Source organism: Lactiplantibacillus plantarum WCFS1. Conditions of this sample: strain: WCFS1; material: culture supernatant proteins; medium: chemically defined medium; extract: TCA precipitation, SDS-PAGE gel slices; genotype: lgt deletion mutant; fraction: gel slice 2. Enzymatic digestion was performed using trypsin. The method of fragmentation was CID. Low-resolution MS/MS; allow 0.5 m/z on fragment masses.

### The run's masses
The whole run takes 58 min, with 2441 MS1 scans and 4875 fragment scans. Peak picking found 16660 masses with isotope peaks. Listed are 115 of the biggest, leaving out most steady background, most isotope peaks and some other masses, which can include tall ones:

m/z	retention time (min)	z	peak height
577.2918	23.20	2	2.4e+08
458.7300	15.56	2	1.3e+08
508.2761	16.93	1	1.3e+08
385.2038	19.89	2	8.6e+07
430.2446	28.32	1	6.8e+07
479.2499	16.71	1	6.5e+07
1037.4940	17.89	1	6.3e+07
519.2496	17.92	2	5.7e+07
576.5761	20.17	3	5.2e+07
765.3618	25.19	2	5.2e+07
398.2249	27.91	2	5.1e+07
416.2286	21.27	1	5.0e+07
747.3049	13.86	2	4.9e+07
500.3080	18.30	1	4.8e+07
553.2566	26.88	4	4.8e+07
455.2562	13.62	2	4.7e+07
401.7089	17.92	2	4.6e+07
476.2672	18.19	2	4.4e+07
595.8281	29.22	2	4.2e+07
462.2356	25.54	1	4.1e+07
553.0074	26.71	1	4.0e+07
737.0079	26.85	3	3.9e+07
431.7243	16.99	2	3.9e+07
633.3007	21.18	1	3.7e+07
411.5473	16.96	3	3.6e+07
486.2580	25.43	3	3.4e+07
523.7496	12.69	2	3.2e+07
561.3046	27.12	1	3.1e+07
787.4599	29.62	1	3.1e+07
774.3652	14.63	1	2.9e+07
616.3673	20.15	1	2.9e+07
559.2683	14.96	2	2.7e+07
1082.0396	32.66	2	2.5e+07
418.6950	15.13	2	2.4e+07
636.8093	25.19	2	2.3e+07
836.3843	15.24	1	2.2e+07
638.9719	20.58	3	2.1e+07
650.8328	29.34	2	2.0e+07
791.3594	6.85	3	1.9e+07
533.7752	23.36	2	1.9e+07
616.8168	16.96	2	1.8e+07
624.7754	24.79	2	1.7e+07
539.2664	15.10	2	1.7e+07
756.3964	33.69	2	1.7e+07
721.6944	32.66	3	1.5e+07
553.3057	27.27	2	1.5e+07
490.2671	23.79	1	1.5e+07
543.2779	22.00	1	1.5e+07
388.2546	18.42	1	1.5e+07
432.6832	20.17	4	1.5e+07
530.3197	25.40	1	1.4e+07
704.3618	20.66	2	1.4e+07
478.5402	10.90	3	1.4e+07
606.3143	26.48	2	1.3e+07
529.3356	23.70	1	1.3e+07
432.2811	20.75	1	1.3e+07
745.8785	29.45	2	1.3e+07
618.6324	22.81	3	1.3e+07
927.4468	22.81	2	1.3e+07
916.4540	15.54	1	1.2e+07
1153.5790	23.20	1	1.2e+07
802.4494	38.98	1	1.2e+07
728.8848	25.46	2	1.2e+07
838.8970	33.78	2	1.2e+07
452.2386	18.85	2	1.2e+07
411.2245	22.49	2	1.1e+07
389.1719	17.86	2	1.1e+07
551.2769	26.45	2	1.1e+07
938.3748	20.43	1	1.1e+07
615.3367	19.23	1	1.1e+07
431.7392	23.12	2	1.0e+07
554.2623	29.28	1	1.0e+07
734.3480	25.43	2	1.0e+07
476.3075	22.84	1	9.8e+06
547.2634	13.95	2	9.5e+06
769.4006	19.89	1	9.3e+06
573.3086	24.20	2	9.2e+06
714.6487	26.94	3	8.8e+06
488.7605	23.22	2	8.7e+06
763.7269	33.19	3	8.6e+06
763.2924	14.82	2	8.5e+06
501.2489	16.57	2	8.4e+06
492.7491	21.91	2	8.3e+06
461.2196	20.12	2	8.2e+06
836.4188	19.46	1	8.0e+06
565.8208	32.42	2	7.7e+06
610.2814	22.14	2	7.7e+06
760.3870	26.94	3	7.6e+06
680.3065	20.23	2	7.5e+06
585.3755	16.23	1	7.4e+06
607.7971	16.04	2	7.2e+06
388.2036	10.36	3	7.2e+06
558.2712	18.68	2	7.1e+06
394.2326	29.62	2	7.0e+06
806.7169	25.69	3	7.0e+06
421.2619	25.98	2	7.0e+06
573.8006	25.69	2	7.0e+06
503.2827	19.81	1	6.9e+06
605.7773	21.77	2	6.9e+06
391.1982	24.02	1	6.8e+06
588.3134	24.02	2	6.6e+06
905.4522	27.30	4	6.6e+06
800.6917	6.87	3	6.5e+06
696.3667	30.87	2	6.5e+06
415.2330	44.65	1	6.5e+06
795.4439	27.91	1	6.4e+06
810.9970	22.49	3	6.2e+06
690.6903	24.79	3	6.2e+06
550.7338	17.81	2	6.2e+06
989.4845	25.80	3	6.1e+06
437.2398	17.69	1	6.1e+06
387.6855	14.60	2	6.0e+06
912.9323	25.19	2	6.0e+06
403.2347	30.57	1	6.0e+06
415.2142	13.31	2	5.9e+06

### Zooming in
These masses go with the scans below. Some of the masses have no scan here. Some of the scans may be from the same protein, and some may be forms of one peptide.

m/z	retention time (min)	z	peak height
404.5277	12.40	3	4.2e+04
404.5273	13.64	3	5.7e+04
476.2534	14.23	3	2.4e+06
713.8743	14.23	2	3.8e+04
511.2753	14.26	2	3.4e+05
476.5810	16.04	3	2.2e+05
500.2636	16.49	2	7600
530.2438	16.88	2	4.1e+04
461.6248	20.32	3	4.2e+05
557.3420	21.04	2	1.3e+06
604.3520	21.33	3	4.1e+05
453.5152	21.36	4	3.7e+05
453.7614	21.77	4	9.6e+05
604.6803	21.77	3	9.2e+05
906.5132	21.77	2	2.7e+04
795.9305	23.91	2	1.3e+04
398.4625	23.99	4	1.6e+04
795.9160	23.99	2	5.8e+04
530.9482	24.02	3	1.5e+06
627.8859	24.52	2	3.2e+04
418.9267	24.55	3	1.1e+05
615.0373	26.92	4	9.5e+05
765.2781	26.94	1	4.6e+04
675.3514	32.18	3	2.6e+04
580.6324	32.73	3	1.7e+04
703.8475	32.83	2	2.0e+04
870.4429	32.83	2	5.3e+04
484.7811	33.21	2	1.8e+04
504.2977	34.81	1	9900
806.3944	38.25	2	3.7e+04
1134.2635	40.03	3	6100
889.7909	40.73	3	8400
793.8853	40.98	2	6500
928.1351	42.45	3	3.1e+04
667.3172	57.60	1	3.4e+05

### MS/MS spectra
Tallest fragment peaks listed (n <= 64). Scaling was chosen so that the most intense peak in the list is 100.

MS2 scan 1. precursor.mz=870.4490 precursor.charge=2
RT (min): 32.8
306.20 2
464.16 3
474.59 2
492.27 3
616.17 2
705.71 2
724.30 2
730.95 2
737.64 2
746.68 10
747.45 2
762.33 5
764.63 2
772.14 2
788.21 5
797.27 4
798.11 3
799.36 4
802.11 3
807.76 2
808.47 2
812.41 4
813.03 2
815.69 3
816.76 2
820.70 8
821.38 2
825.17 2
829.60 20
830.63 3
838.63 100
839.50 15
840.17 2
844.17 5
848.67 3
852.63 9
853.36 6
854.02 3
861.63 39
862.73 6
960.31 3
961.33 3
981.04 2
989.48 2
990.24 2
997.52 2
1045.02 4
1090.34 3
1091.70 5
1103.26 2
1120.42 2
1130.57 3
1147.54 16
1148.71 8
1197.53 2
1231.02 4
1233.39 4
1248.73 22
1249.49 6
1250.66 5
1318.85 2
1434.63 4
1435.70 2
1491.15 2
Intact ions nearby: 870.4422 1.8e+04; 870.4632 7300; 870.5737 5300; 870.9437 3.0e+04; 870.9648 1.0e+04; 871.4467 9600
ID: M(ox)TGWTGTNLSWTLKK
Est. probability: 0.99
Protein: Oligopeptide ABC transporter, substrate binding protein (oppA, F9UN51)
Ion assignments: y6 at 762.33, y8 at 989.48, y10 at 1147.54, y11 at 1248.73, y12 at 1434.63, y13++ at 746.68, b3 at 306.20, b4 at 492.27, y10-NH3 at 1130.57, b9-H2O at 960.31, b11-H2O at 1233.39, a4 at 464.16, parent-H2O++ at 861.63, y10 isotope at 1148.71, y12 isotope at 1435.70

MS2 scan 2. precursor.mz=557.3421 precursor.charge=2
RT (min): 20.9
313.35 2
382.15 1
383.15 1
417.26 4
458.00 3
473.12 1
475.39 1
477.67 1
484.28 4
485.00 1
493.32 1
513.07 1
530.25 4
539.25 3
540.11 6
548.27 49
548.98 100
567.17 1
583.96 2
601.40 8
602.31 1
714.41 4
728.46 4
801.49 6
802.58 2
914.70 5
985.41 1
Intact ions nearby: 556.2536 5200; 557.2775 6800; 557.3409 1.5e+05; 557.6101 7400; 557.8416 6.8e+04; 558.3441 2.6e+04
ID: QALSLAINRK
Est. probability: 0.99
Protein: Oligopeptide ABC transporter, substrate binding protein (oppA, F9UN51)
Ion assignments: y3 at 417.26, y4 at 530.25, y5 at 601.40, y6 at 714.41, y7 at 801.49, y8 at 914.70, y8++ at 458.00, parent-H2O++ at 548.27, y5 isotope at 602.31, y7 isotope at 802.58

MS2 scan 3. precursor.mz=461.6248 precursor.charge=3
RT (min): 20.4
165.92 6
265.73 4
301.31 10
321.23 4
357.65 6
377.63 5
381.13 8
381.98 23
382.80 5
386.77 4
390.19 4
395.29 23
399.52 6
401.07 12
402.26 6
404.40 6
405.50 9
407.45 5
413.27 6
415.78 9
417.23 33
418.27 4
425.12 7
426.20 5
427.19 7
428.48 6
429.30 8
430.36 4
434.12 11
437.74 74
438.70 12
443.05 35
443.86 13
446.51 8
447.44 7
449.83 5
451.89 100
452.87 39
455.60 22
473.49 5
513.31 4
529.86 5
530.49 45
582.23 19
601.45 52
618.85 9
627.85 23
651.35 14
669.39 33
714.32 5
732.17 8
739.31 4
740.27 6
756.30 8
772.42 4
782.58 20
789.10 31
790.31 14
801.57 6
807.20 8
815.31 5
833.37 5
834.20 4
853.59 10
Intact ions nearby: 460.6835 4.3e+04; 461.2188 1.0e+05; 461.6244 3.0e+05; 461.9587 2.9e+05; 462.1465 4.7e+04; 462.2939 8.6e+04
Relative to scan 2, this peptide measures about 269.18 Da heavier. Shared peaks include scan 2's y3, y4, y5 and y7.
ID: IRQALSLAINRK
Est. probability: 0.99
Protein: Oligopeptide ABC transporter, substrate binding protein (oppA, F9UN51)
Ion assignments: y3 at 417.23, y4 at 530.49, y5 at 601.45, y5++ at 301.31, y7 at 801.57, b5 at 582.23, b6 at 669.39, b7 at 782.58, b8 at 853.59, b11++ at 618.85, y3 isotope at 418.27

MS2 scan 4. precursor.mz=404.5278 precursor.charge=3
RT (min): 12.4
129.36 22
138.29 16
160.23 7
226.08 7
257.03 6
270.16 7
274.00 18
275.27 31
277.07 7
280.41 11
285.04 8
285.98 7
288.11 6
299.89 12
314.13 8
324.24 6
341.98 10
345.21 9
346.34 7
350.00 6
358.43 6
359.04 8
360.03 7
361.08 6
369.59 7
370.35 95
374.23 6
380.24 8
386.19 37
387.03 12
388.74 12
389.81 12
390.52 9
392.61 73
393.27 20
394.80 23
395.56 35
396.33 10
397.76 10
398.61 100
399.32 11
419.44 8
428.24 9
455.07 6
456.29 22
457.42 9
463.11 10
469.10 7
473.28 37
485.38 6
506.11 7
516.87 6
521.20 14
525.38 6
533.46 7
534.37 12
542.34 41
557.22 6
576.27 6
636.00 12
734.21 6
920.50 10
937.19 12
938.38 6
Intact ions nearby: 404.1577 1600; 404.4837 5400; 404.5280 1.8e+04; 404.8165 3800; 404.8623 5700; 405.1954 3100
ID: KNN(deam)DYWDKK
Est. probability: 0.85
Close rivals: KN(deam)NDYWDKK 0.10
Positional isomers that this scan does not fully resolve.
Protein: Oligopeptide ABC transporter, substrate binding protein (oppA, F9UN51)
Ion assignments, assuming the first: y2 at 275.27, y2++ at 138.29, y4 at 576.27, y5++ at 370.35, y7++ at 485.38, y8++ at 542.34, b4 at 473.28, b5 at 636.00, b7 at 937.19, b7++ at 469.10, y2-H2O at 257.03, b4-H2O at 455.07, parent-H2O+++ at 398.61, b7 isotope at 938.38

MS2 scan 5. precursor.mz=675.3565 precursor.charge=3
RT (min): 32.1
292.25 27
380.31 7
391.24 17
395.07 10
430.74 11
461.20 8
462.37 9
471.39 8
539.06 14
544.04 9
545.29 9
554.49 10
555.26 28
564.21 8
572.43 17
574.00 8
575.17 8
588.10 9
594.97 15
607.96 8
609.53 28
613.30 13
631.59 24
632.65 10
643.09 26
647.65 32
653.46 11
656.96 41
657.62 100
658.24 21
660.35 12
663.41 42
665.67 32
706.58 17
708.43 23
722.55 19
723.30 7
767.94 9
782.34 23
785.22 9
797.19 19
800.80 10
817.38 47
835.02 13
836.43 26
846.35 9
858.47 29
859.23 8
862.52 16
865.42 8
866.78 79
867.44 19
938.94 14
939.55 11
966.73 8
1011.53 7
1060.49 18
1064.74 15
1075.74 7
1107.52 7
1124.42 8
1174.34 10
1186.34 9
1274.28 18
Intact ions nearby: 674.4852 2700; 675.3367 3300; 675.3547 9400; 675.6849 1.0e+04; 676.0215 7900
ID: YQVVKDPSTGLNLFNSNK
Est. probability: 0.99
Protein: Oligopeptide ABC transporter, substrate binding protein (oppA, F9UN51)
Ion assignments: y4 at 462.37, y5 at 609.53, y6 at 722.55, y7 at 836.43, y10 at 1107.52, y10++ at 554.49, y14++ at 767.94, y15++ at 817.38, y16++ at 866.78, b2 at 292.25, b3 at 391.24, b10 at 1075.74, b11++ at 594.97, b13++ at 708.43, b14++ at 782.34, b17++ at 939.55, b12-H2O++ at 643.09

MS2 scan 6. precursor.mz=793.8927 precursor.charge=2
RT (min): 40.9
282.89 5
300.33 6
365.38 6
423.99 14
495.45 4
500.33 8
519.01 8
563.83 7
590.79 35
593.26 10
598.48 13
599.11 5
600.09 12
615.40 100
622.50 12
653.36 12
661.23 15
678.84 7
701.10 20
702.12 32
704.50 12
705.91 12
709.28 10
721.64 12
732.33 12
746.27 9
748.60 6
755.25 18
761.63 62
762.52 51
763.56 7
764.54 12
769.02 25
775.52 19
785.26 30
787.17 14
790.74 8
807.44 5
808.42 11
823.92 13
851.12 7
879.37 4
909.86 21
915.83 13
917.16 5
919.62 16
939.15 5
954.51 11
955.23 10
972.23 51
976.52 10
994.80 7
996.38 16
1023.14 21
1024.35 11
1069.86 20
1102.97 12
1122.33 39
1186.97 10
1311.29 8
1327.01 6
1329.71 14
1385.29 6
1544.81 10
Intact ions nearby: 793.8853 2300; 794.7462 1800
ID: LM(ox)GFVNFFPQNEK
Est. probability: 0.99
Protein: Oligopeptide ABC transporter, substrate binding protein (oppA, F9UN51)
Ion assignments: y5 at 615.40, y9 at 1122.33, y4-H2O at 500.33, y5-NH3 at 598.48, b3-H2O at 300.33, b7-H2O at 807.44, b7-NH3 at 808.42, b8-H2O at 954.51, parent-H2O++ at 785.26

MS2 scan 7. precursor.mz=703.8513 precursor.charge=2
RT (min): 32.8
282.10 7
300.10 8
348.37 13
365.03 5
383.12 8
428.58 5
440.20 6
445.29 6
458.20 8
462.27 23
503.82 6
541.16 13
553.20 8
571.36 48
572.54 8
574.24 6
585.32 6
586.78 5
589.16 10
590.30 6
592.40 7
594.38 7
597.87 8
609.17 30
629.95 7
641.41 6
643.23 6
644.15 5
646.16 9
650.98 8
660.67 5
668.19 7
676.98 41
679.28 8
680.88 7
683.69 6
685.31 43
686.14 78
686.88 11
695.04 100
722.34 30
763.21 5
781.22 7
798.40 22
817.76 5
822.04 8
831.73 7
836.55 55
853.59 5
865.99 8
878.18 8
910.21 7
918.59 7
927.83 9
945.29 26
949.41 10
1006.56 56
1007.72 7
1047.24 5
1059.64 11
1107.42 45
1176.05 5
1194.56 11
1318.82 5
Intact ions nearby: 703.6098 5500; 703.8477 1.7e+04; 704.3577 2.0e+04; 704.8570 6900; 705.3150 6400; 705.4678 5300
Against scan 5, this peptide measures about 617.36 Da lighter. Shared peaks include scan 5's y4, y5, y6, y7 and y10. Moved by the same mass: scan 5's b10 to 458.20 (b5 here).
ID: DPSTGLNLFNSNK
Est. probability: 0.99
Protein: Oligopeptide ABC transporter, substrate binding protein (oppA, F9UN51)
Ion assignments: y3 at 348.37, y4 at 462.27, y5 at 609.17, y6 at 722.34, y7 at 836.55, y8 at 949.41, y9 at 1006.56, y9++ at 503.82, y10 at 1107.42, y11 at 1194.56, y11++ at 597.87, y12++ at 646.16, b3 at 300.10, b5 at 458.20, b6 at 571.36, b7 at 685.31, b8 at 798.40, b9 at 945.29, b10 at 1059.64, y4-NH3 at 445.29, y5-NH3 at 592.40, b3-H2O at 282.10, b4-H2O at 383.12, b5-H2O at 440.20, b6-H2O at 553.20, b7-NH3 at 668.19, parent-H2O++ at 695.04, b6 isotope at 572.54, y9 isotope at 1007.72

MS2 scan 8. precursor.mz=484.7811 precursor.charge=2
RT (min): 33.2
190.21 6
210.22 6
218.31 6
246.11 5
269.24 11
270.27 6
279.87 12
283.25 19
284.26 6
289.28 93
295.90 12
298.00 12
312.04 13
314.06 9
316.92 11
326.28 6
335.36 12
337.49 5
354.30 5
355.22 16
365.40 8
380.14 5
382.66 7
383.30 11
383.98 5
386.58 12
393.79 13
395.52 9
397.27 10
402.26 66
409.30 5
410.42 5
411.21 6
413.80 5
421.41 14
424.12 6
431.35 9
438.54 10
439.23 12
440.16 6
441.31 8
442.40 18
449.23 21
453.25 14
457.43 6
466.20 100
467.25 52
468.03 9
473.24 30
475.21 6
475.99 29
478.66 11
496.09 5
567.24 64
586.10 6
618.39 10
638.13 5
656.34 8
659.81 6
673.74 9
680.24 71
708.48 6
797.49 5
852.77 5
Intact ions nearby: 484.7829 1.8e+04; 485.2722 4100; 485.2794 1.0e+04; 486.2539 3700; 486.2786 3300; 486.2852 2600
ID: (pyro)-QALSLAINR
Est. probability: 0.98
Protein: Oligopeptide ABC transporter, substrate binding protein (oppA, F9UN51)
Ion assignments: y2 at 289.28, y3 at 402.26, y4 at 473.24, y7++ at 393.79, b3 at 295.90, b4 at 383.30, b5 at 496.09, b6 at 567.24, b7 at 680.24, y6-NH3 at 656.34, parent-H2O++ at 475.99

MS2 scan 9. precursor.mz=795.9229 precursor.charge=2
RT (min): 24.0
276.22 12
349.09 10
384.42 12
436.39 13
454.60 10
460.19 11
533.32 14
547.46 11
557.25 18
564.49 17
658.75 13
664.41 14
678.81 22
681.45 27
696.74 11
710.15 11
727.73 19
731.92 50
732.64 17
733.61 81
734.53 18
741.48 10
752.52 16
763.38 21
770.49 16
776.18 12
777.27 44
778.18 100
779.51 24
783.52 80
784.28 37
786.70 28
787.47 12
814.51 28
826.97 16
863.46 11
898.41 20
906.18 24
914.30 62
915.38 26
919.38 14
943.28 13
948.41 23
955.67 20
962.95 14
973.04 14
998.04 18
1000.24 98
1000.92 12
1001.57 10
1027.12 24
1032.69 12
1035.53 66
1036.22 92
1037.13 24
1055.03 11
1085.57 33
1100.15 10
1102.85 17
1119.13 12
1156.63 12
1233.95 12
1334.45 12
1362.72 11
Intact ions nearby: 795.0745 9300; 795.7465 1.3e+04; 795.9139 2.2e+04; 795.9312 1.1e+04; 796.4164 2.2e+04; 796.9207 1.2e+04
ID: KTASTFYVEFNRK
Est. probability: 0.90
Protein: Oligopeptide ABC transporter, substrate binding protein (oppA, F9UN51)
Ion assignments: y4 at 564.49, y7 at 955.67, y11++ at 681.45, y12++ at 731.92, b8 at 898.41, b10-H2O at 1156.63

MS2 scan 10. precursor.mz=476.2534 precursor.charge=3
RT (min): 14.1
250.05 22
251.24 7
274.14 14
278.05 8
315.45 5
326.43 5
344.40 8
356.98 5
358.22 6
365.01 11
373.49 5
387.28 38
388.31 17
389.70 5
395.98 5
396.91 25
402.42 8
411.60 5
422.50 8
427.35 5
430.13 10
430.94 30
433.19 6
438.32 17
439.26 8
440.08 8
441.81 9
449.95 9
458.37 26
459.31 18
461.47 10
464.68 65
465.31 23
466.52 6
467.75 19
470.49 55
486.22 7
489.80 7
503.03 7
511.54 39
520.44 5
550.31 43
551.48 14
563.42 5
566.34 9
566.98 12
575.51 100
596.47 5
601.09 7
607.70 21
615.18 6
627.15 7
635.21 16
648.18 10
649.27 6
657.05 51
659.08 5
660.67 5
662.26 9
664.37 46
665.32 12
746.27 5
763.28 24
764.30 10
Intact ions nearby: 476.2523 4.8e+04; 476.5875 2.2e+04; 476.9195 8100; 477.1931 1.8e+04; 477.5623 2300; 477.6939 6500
ID: NYKNDKNYLVR
Est. probability: 0.99
Protein: Oligopeptide ABC transporter, substrate binding protein (oppA, F9UN51)
Ion assignments: y2 at 274.14, y3 at 387.28, y4 at 550.31, y5 at 664.37, y6++ at 396.91, y8++ at 511.54, y9++ at 575.51, y10++ at 657.05, b2 at 278.05, b5 at 635.21, b6 at 763.28, b7-H2O++ at 430.13, a2 at 250.05, parent-H2O+++ at 470.49, y4 isotope at 551.48, y5 isotope at 665.32, b6 isotope at 764.30

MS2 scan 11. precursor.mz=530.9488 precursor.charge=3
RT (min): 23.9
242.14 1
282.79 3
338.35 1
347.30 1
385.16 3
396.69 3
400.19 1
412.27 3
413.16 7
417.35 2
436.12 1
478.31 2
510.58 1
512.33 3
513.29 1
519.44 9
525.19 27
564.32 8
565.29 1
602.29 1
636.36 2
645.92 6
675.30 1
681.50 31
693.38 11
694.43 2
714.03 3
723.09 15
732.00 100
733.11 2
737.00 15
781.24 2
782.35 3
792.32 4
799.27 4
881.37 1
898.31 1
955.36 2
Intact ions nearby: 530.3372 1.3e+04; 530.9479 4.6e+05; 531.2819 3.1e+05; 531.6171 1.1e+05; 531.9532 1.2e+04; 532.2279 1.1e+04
The same neutral mass as scan 9, at another charge and at about the same time. Shared peaks include scan 9's y4, y7, y11++ and y12++.
ID: KTASTFYVEFNRK
Est. probability: 0.99
Protein: Oligopeptide ABC transporter, substrate binding protein (oppA, F9UN51)
Ion assignments: y3 at 417.35, y4 at 564.32, y4++ at 282.79, y5 at 693.38, y6 at 792.32, y6++ at 396.69, y7 at 955.36, y10++ at 645.92, y11++ at 681.50, y12++ at 732.00, b6 at 636.36, b7 at 799.27, b7-NH3 at 782.35, b12-H2O++ at 714.03, b12++ or y12-H2O++ at 723.09, parent-H2O+++ at 525.19, y4 isotope at 565.29, y5 isotope at 694.43

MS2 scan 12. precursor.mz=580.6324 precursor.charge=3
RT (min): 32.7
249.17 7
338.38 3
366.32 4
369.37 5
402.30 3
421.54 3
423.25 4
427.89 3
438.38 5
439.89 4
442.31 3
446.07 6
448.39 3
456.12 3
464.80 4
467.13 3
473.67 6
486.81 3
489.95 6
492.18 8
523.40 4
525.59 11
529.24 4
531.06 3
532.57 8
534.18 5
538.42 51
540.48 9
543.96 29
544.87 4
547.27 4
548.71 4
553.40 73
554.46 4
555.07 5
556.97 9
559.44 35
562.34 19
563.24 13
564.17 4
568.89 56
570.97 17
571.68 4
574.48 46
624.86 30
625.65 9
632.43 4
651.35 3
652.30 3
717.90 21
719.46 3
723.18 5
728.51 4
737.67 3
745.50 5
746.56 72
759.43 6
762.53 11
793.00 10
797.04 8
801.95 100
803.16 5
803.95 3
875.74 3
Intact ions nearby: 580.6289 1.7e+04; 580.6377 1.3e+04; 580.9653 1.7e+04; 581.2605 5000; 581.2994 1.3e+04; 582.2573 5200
Same neutral mass as scan 1, in a different charge state and at about the same time. The peaks in common include that scan's b4, y6 and y13++.
ID: M(ox)TGWTGTNLSWTLKK
Est. probability: 0.99
Protein: Oligopeptide ABC transporter, substrate binding protein (oppA, F9UN51)
Ion assignments: y6 at 762.53, y7 at 875.74, y7++ at 438.38, y10++ at 574.48, y11++ at 624.86, y12++ at 717.90, y13++ at 746.56, y14++ at 797.04, b2 at 249.17, b4 at 492.18

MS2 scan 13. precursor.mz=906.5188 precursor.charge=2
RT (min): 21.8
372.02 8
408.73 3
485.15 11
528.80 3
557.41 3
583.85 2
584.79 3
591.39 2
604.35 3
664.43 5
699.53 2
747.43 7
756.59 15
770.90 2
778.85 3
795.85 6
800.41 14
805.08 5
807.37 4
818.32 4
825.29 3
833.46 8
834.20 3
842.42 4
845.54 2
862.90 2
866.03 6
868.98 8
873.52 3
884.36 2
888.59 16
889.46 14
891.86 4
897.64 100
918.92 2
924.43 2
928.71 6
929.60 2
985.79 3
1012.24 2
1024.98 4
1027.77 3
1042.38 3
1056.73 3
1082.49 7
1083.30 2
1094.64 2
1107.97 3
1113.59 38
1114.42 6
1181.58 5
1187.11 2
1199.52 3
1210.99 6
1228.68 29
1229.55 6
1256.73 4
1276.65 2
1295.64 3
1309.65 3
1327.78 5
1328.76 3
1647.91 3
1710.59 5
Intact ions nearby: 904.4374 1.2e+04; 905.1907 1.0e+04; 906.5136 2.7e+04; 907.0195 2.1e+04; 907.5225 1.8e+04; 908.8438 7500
ID: NADAIVN(deam)GKKPVSSLGIK
Est. probability: 0.99
Protein: Oligopeptide ABC transporter, substrate binding protein (oppA, F9UN51)
Ion assignments: y6 at 604.35, y8 at 800.41, y10 at 1056.73, y10++ at 528.80, y11 at 1113.59, y11++ at 557.41, y12 at 1228.68, y13 at 1327.78, y13++ at 664.43, y15++ at 756.59, b4 at 372.02, b5 at 485.15, b9 at 884.36, b13 at 1295.64, y13-H2O at 1309.65, b17-H2O at 1647.91, parent-H2O++ at 897.64, y11 isotope at 1114.42, y12 isotope at 1229.55, y13 isotope at 1328.76

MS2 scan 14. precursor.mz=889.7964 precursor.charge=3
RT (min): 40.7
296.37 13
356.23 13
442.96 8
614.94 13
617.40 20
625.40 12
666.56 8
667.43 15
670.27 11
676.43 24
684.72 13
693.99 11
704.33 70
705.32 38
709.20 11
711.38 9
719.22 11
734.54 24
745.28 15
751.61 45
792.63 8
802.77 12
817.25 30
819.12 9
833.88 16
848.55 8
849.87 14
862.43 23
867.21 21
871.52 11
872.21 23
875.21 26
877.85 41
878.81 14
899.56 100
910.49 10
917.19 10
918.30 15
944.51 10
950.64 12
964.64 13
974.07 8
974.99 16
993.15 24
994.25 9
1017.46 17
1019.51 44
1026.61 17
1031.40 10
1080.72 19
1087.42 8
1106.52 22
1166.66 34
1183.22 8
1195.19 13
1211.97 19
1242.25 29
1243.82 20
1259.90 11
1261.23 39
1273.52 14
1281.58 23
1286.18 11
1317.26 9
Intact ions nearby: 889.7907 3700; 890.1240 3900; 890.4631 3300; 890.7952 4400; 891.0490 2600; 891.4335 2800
ID: PSTGLNLFNSNKLDFTTLSNEQVK
Est. probability: 0.99
Protein: Oligopeptide ABC transporter, substrate binding protein (oppA, F9UN51)
Ion assignments: y5 at 617.40, y6 at 704.33, y7 at 817.25, y8 at 918.30, y9 at 1019.51, y10 at 1166.66, y11 at 1281.58, y14++ at 819.12, y15++ at 862.43, y17++ at 993.15, y19++ at 1106.52, y22++ at 1242.25, b9 at 944.51, b10 at 1031.40, b12 at 1273.52, b13++ at 693.99, b14++ at 751.61, b22++ at 1211.97, b23++ at 1261.23, y3-H2O at 356.23, y6 isotope at 705.32

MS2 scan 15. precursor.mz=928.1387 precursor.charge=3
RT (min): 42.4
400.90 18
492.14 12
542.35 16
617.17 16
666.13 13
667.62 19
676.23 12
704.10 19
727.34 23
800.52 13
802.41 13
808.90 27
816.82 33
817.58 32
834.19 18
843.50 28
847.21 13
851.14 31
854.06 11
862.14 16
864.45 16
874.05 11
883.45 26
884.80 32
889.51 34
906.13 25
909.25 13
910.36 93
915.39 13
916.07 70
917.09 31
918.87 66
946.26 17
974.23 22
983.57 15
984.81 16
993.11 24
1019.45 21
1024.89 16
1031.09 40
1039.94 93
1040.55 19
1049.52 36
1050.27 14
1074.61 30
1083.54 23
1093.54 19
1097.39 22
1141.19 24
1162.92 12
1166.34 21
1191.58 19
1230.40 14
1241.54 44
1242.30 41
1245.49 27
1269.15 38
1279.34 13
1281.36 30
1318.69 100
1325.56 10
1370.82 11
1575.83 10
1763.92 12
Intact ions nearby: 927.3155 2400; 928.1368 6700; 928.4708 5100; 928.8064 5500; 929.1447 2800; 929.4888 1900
Against scan 14, this peptide measures about 115.03 Da heavier. The peaks in common include scan 14's y9 and y17++. Shifted by that mass, divided by the ion's charge: that scan's b14++ to 808.90 (b15++ here), b22++ to 1269.15 (b23++ here), b23++ to 1318.69 (b24++ here).
ID: DPSTGLNLFNSNKLDFTTLSNEQVK
Est. probability: 0.99
Protein: Oligopeptide ABC transporter, substrate binding protein (oppA, F9UN51)
Ion assignments: y9 at 1019.45, y17++ at 993.11, y18++ at 1049.52, y21++ at 1191.58, b15++ at 808.90, b16 at 1763.92, b18++ at 983.57, b19++ at 1039.94, b20++ at 1083.54, b23++ at 1269.15, b24++ at 1318.69, b13-H2O at 1370.82, b19-H2O++ at 1031.09, b20-H2O++ at 1074.61

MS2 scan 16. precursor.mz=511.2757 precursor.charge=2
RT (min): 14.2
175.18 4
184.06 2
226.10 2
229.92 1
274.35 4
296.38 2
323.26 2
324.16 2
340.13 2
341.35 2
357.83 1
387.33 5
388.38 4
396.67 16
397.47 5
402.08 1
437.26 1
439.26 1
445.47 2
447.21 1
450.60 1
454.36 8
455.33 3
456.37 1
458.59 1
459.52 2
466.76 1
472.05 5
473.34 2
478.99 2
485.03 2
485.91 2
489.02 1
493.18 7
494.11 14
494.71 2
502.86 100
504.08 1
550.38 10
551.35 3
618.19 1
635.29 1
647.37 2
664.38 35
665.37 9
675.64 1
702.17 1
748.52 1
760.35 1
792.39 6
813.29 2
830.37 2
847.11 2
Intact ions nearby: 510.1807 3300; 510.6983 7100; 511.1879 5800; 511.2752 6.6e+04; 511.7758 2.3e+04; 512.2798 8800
Compared with scan 10, this peptide measures about 405.20 Da lighter. The peaks in common include that scan's y2, y3, y4, y5 and y6++.
ID: NDKNYLVR
Est. probability: 0.98
Protein: Oligopeptide ABC transporter, substrate binding protein (oppA, F9UN51)
Ion assignments: y1 at 175.18, y2 at 274.35, y3 at 387.33, y4 at 550.38, y5 at 664.38, y6 at 792.39, y6++ at 396.67, b4 at 472.05, y5-NH3 at 647.37, b7-NH3 at 830.37, y4 isotope at 551.35, y5 isotope at 665.37

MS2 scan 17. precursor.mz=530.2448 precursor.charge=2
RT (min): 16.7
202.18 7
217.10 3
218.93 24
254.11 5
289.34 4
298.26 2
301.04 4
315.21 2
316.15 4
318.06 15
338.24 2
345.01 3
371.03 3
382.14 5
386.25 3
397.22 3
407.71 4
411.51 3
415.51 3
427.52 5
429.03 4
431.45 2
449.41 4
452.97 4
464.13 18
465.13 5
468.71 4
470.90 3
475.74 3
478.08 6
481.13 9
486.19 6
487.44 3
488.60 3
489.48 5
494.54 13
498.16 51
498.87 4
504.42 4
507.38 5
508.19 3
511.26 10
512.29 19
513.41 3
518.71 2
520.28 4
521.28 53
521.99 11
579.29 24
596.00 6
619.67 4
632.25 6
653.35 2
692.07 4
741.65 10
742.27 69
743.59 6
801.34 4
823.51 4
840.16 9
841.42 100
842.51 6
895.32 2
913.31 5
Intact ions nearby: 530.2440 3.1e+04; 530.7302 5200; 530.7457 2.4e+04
ID: AM(ox)VYN(deam)GPYK
Est. probability: 0.99
Protein: Oligopeptide ABC transporter, substrate binding protein (oppA, F9UN51)
Ion assignments: y4 at 464.13, y5 at 579.29, y6 at 742.27, y7 at 841.42, y8++ at 494.54, b2 at 218.93, b3 at 318.06, b4 at 481.13, b8 at 913.31, b8-H2O at 895.32, parent-H2O++ at 521.28, parent-NH3++ at 521.99, y4 isotope at 465.13, y7 isotope at 842.51

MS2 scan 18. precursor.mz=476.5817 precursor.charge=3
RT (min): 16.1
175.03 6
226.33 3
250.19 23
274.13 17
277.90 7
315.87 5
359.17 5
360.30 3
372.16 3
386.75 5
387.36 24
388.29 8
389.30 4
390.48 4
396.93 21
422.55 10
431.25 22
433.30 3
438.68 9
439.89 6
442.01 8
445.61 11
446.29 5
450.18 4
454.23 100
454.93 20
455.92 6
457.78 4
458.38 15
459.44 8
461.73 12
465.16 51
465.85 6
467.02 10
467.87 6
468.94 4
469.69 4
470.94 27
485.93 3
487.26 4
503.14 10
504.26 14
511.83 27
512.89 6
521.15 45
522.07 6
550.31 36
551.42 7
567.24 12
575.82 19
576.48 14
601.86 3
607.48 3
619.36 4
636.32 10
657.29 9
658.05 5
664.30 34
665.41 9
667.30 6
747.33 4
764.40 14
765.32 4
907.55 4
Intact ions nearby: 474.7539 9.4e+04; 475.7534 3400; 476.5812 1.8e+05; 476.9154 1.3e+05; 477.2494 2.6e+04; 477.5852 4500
Relative to scan 10, the neutral mass is about 0.98 Da heavier. The peaks in common include that scan's y2, y3, y4, y5, y6++, y8++, y9++ and y10++.
ID: NYKN(deam)DKNYLVR
Est. probability: 0.95
Protein: Oligopeptide ABC transporter, substrate binding protein (oppA, F9UN51)
Ion assignments: y1 at 175.03, y2 at 274.13, y3 at 387.36, y4 at 550.31, y5 at 664.30, y6++ at 396.93, y7 at 907.55, y7++ at 454.23, y8++ at 511.83, y9++ at 575.82, y10++ at 657.29, y10+++ at 438.68, b5 at 636.32, b6 at 764.40, b4-NH3 at 504.26, a2 at 250.19, b4 or b8++ at 521.15, parent-H2O+++ at 470.94, y3 isotope at 388.29, y4 isotope at 551.42, y5 isotope at 665.41, b6 isotope at 765.32

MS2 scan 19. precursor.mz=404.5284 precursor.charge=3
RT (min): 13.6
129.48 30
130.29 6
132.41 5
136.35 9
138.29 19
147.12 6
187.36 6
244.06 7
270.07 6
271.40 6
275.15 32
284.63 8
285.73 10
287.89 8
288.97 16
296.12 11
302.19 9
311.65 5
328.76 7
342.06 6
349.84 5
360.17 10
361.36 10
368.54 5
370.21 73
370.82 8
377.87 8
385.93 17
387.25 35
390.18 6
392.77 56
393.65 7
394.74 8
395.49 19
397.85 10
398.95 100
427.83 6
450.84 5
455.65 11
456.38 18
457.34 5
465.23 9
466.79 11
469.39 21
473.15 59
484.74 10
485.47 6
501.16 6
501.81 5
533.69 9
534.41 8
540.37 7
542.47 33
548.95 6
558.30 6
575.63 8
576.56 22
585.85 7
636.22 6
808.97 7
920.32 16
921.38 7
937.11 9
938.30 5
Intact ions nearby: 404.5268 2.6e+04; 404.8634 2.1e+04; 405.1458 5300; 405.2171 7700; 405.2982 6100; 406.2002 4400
Same precursor as scan 4. A modification may sit on another residue here, which would move the fragments between the two sites. Shared peaks include scan 4's b4, b5, b7, b7++, y2, y2++, y5++ and y8++.
ID: KN(deam)NDYWDKK
Est. probability: 0.95
Protein: Oligopeptide ABC transporter, substrate binding protein (oppA, F9UN51)
Ion assignments: y1 at 147.12, y2 at 275.15, y2++ at 138.29, y3 at 390.18, y4++ at 288.97, y5++ at 370.21, y6++ at 427.83, y6+++ at 285.73, y7++ at 484.74, y8++ at 542.47, b2 at 244.06, b4 at 473.15, b5 at 636.22, b7 at 937.11, b7++ at 469.39, y5-H2O++ at 361.36, b7 isotope at 938.30

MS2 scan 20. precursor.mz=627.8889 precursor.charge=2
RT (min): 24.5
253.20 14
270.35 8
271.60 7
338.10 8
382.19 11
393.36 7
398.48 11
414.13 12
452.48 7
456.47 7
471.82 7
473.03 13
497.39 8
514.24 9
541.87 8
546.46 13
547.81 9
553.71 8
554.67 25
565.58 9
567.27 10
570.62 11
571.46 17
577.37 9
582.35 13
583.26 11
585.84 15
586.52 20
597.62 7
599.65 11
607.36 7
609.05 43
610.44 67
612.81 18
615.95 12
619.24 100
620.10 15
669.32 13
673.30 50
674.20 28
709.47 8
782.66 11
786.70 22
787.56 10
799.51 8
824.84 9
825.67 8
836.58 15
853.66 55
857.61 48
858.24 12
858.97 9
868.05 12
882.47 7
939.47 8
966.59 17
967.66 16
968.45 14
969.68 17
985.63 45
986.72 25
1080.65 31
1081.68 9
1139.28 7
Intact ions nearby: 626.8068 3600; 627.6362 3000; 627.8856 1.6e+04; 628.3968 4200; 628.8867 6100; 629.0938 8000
Against scan 3, the neutral mass is about 128.09 Da lighter. The peaks in common include that scan's b5, b6, b7 and b8. Shifted by that mass: that scan's y7 to 673.30 (y6 here).
ID: IRQALSLAINR
Est. probability: 0.99
Protein: Oligopeptide ABC transporter, substrate binding protein (oppA, F9UN51)
Ion assignments: y5 at 586.52, y6 at 673.30, y7 at 786.70, y8 at 857.61, y9 at 985.63, y10++ at 571.46, b2 at 270.35, b3 at 398.48, b5 at 582.35, b6 at 669.32, b7 at 782.66, b8 at 853.66, b9 at 966.59, b10 at 1080.65, y4-NH3 at 456.47, b2-NH3 at 253.20, b4-NH3 at 452.48, b8-NH3 at 836.58, parent-H2O++ at 619.24, y6 isotope at 674.20, y7 isotope at 787.56, y9 isotope at 986.72, b10 isotope at 1081.68

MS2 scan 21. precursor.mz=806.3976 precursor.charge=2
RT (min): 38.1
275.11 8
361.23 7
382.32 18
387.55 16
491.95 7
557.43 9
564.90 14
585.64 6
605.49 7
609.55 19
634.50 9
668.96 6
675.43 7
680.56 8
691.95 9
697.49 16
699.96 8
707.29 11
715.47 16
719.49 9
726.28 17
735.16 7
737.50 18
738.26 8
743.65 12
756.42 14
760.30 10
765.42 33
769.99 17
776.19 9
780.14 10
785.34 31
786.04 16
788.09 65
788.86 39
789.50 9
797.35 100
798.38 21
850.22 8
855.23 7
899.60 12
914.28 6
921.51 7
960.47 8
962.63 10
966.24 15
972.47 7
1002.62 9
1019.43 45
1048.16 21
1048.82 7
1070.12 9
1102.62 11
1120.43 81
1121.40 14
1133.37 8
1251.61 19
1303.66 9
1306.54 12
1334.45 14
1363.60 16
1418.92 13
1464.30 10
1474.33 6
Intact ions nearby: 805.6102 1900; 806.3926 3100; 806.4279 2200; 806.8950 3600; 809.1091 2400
Against scan 1, the neutral mass is about 128.10 Da lighter. The peaks in common include that scan's b4. Moved by the same mass: scan 1's y6 to 634.50 (y5 here), y10 to 1019.43 (y9 here), y11 to 1120.43 (y10 here), y12 to 1306.54 (y11 here).
ID: M(ox)TGWTGTNLSWTLK
Est. probability: 0.99
Protein: Oligopeptide ABC transporter, substrate binding protein (oppA, F9UN51)
Ion assignments: y3 at 361.23, y5 at 634.50, y8 at 962.63, y9 at 1019.43, y10 at 1120.43, y11 at 1306.54, y12 at 1363.60, b4 at 491.95, b11 at 1251.61, b9-H2O at 960.47, b12-H2O at 1334.45, parent-H2O++ at 797.35, y10 isotope at 1121.40

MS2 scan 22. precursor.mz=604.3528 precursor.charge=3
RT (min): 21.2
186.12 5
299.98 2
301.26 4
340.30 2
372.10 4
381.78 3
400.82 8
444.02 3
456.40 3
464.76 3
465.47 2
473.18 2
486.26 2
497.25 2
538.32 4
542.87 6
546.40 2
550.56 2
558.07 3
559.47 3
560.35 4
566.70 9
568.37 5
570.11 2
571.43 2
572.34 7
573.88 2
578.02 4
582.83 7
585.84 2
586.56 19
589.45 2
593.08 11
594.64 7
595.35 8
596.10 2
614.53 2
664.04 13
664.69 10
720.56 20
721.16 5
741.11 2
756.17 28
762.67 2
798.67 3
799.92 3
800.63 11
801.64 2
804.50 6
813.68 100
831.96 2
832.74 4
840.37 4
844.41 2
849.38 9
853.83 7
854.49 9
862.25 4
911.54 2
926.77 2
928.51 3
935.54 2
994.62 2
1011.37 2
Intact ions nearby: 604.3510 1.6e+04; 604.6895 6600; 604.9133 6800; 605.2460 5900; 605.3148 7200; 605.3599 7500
Relative to scan 13, the neutral mass is about 0.99 Da lighter. The peaks in common include that scan's y8, y13++ and y15++.
ID: NADAIVNGKKPVSSLGIK
Est. probability: 0.99
Protein: Oligopeptide ABC transporter, substrate binding protein (oppA, F9UN51)
Ion assignments: y8 at 800.63, y9 at 928.51, y13++ at 664.04, y14++ at 720.56, y15++ at 756.17, y16++ at 813.68, y17++ at 849.38, y17+++ at 566.70, b2 at 186.12, b3 at 301.26, y6-H2O at 586.56, b12-H2O++ at 595.35, y8 isotope at 801.64

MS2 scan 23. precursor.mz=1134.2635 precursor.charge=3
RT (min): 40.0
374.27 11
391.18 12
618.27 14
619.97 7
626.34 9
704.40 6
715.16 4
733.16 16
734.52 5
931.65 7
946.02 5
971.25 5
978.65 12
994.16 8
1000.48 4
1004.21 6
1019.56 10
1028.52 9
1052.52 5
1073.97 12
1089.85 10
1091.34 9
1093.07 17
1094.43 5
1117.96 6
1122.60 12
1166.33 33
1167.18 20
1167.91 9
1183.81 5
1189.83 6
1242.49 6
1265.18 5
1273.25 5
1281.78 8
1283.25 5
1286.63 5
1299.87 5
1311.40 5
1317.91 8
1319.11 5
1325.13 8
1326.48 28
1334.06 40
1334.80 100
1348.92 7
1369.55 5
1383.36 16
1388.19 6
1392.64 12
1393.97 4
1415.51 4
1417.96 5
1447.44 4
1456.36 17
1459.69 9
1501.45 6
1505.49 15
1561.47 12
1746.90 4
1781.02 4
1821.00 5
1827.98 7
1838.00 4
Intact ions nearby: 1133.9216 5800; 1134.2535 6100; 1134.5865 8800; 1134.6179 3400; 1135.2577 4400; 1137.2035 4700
ID: YQVVKDPSTGLN(deam)LFNSNKLDFTTLSNEQVK
Est. probability: 0.35
Close rivals: YQVVKDPSTGLNLFN(deam)SNKLDFTTLSNEQVK 0.20; YQVVKDPSTGLNLFNSN(deam)KLDFTTLSNEQVK 0.20; another sequence or form 0.25
Positional isomers that this scan does not fully resolve.
Protein: Oligopeptide ABC transporter, substrate binding protein (oppA, F9UN51), if the peptide is right
Ion assignments, assuming the first: y3 at 374.27, y6 at 704.40, y9 at 1019.56, y10 at 1166.33, y11 at 1281.78, y16 at 1838.00, y24++ at 1334.80, y26++ at 1456.36, y26+++ at 971.25, b3 at 391.18, b5 at 618.27, b6 at 733.16, b20++ at 1117.96, y29-H2O+++ at 1073.97, b9-H2O at 1000.48, b16-H2O at 1746.90, b25++ or y25++ at 1392.64, b27-H2O++ or y27++ at 1505.49, y10 isotope at 1167.18

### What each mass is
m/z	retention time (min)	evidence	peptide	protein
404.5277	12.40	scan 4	KNN(deam)DYWDKK (site uncertain)	oppA
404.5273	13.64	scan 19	KN(deam)NDYWDKK	oppA
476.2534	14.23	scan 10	NYKNDKNYLVR	oppA
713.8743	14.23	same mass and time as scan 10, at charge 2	NYKNDKNYLVR	oppA
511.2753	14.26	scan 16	NDKNYLVR	oppA
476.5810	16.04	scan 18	NYKN(deam)DKNYLVR	oppA
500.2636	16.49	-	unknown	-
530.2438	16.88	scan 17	AM(ox)VYN(deam)GPYK	oppA
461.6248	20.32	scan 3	IRQALSLAINRK	oppA
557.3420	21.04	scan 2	QALSLAINRK	oppA
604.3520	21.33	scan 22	NADAIVNGKKPVSSLGIK	oppA
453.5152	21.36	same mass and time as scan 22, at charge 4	NADAIVNGKKPVSSLGIK	oppA
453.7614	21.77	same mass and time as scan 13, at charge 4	NADAIVN(deam)GKKPVSSLGIK	oppA
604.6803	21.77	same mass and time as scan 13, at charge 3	NADAIVN(deam)GKKPVSSLGIK	oppA
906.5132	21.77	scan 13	NADAIVN(deam)GKKPVSSLGIK	oppA
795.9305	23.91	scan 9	KTASTFYVEFNRK	oppA
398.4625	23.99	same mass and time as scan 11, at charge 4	KTASTFYVEFNRK	oppA
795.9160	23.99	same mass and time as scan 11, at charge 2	KTASTFYVEFNRK	oppA
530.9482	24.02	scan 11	KTASTFYVEFNRK	oppA
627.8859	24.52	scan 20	IRQALSLAINR	oppA
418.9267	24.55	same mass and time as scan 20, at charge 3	IRQALSLAINR	oppA
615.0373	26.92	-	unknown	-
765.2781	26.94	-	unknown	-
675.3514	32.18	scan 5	YQVVKDPSTGLNLFNSNK	oppA
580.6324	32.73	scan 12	M(ox)TGWTGTNLSWTLKK	oppA
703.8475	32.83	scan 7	DPSTGLNLFNSNK	oppA
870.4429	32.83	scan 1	M(ox)TGWTGTNLSWTLKK	oppA
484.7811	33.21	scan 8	(pyro)-QALSLAINR	oppA
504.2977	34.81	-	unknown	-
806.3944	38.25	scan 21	M(ox)TGWTGTNLSWTLK	oppA
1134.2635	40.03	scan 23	YQVVKDPSTGLN(deam)LFNSNKLDFTTLSNEQVK (only a guess)	oppA, if the peptide is right
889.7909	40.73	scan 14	PSTGLNLFNSNKLDFTTLSNEQVK	oppA
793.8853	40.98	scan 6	LM(ox)GFVNFFPQNEK	oppA
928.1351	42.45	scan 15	DPSTGLNLFNSNKLDFTTLSNEQVK	oppA
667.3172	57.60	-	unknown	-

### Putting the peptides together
- Scans 1, 2, 3, 4, 5, 6, 7, 8, 9, 10, 11, 12, 13, 14, 15, 16, 17, 18, 19, 20, 21 and 22: 17 peptides of Oligopeptide ABC transporter, substrate binding protein (oppA, F9UN51). These scans cover residues 140-157, 178-190, 205-236, 245-298 and 313-324 of its 547 residues. Scan 23 may belong here too.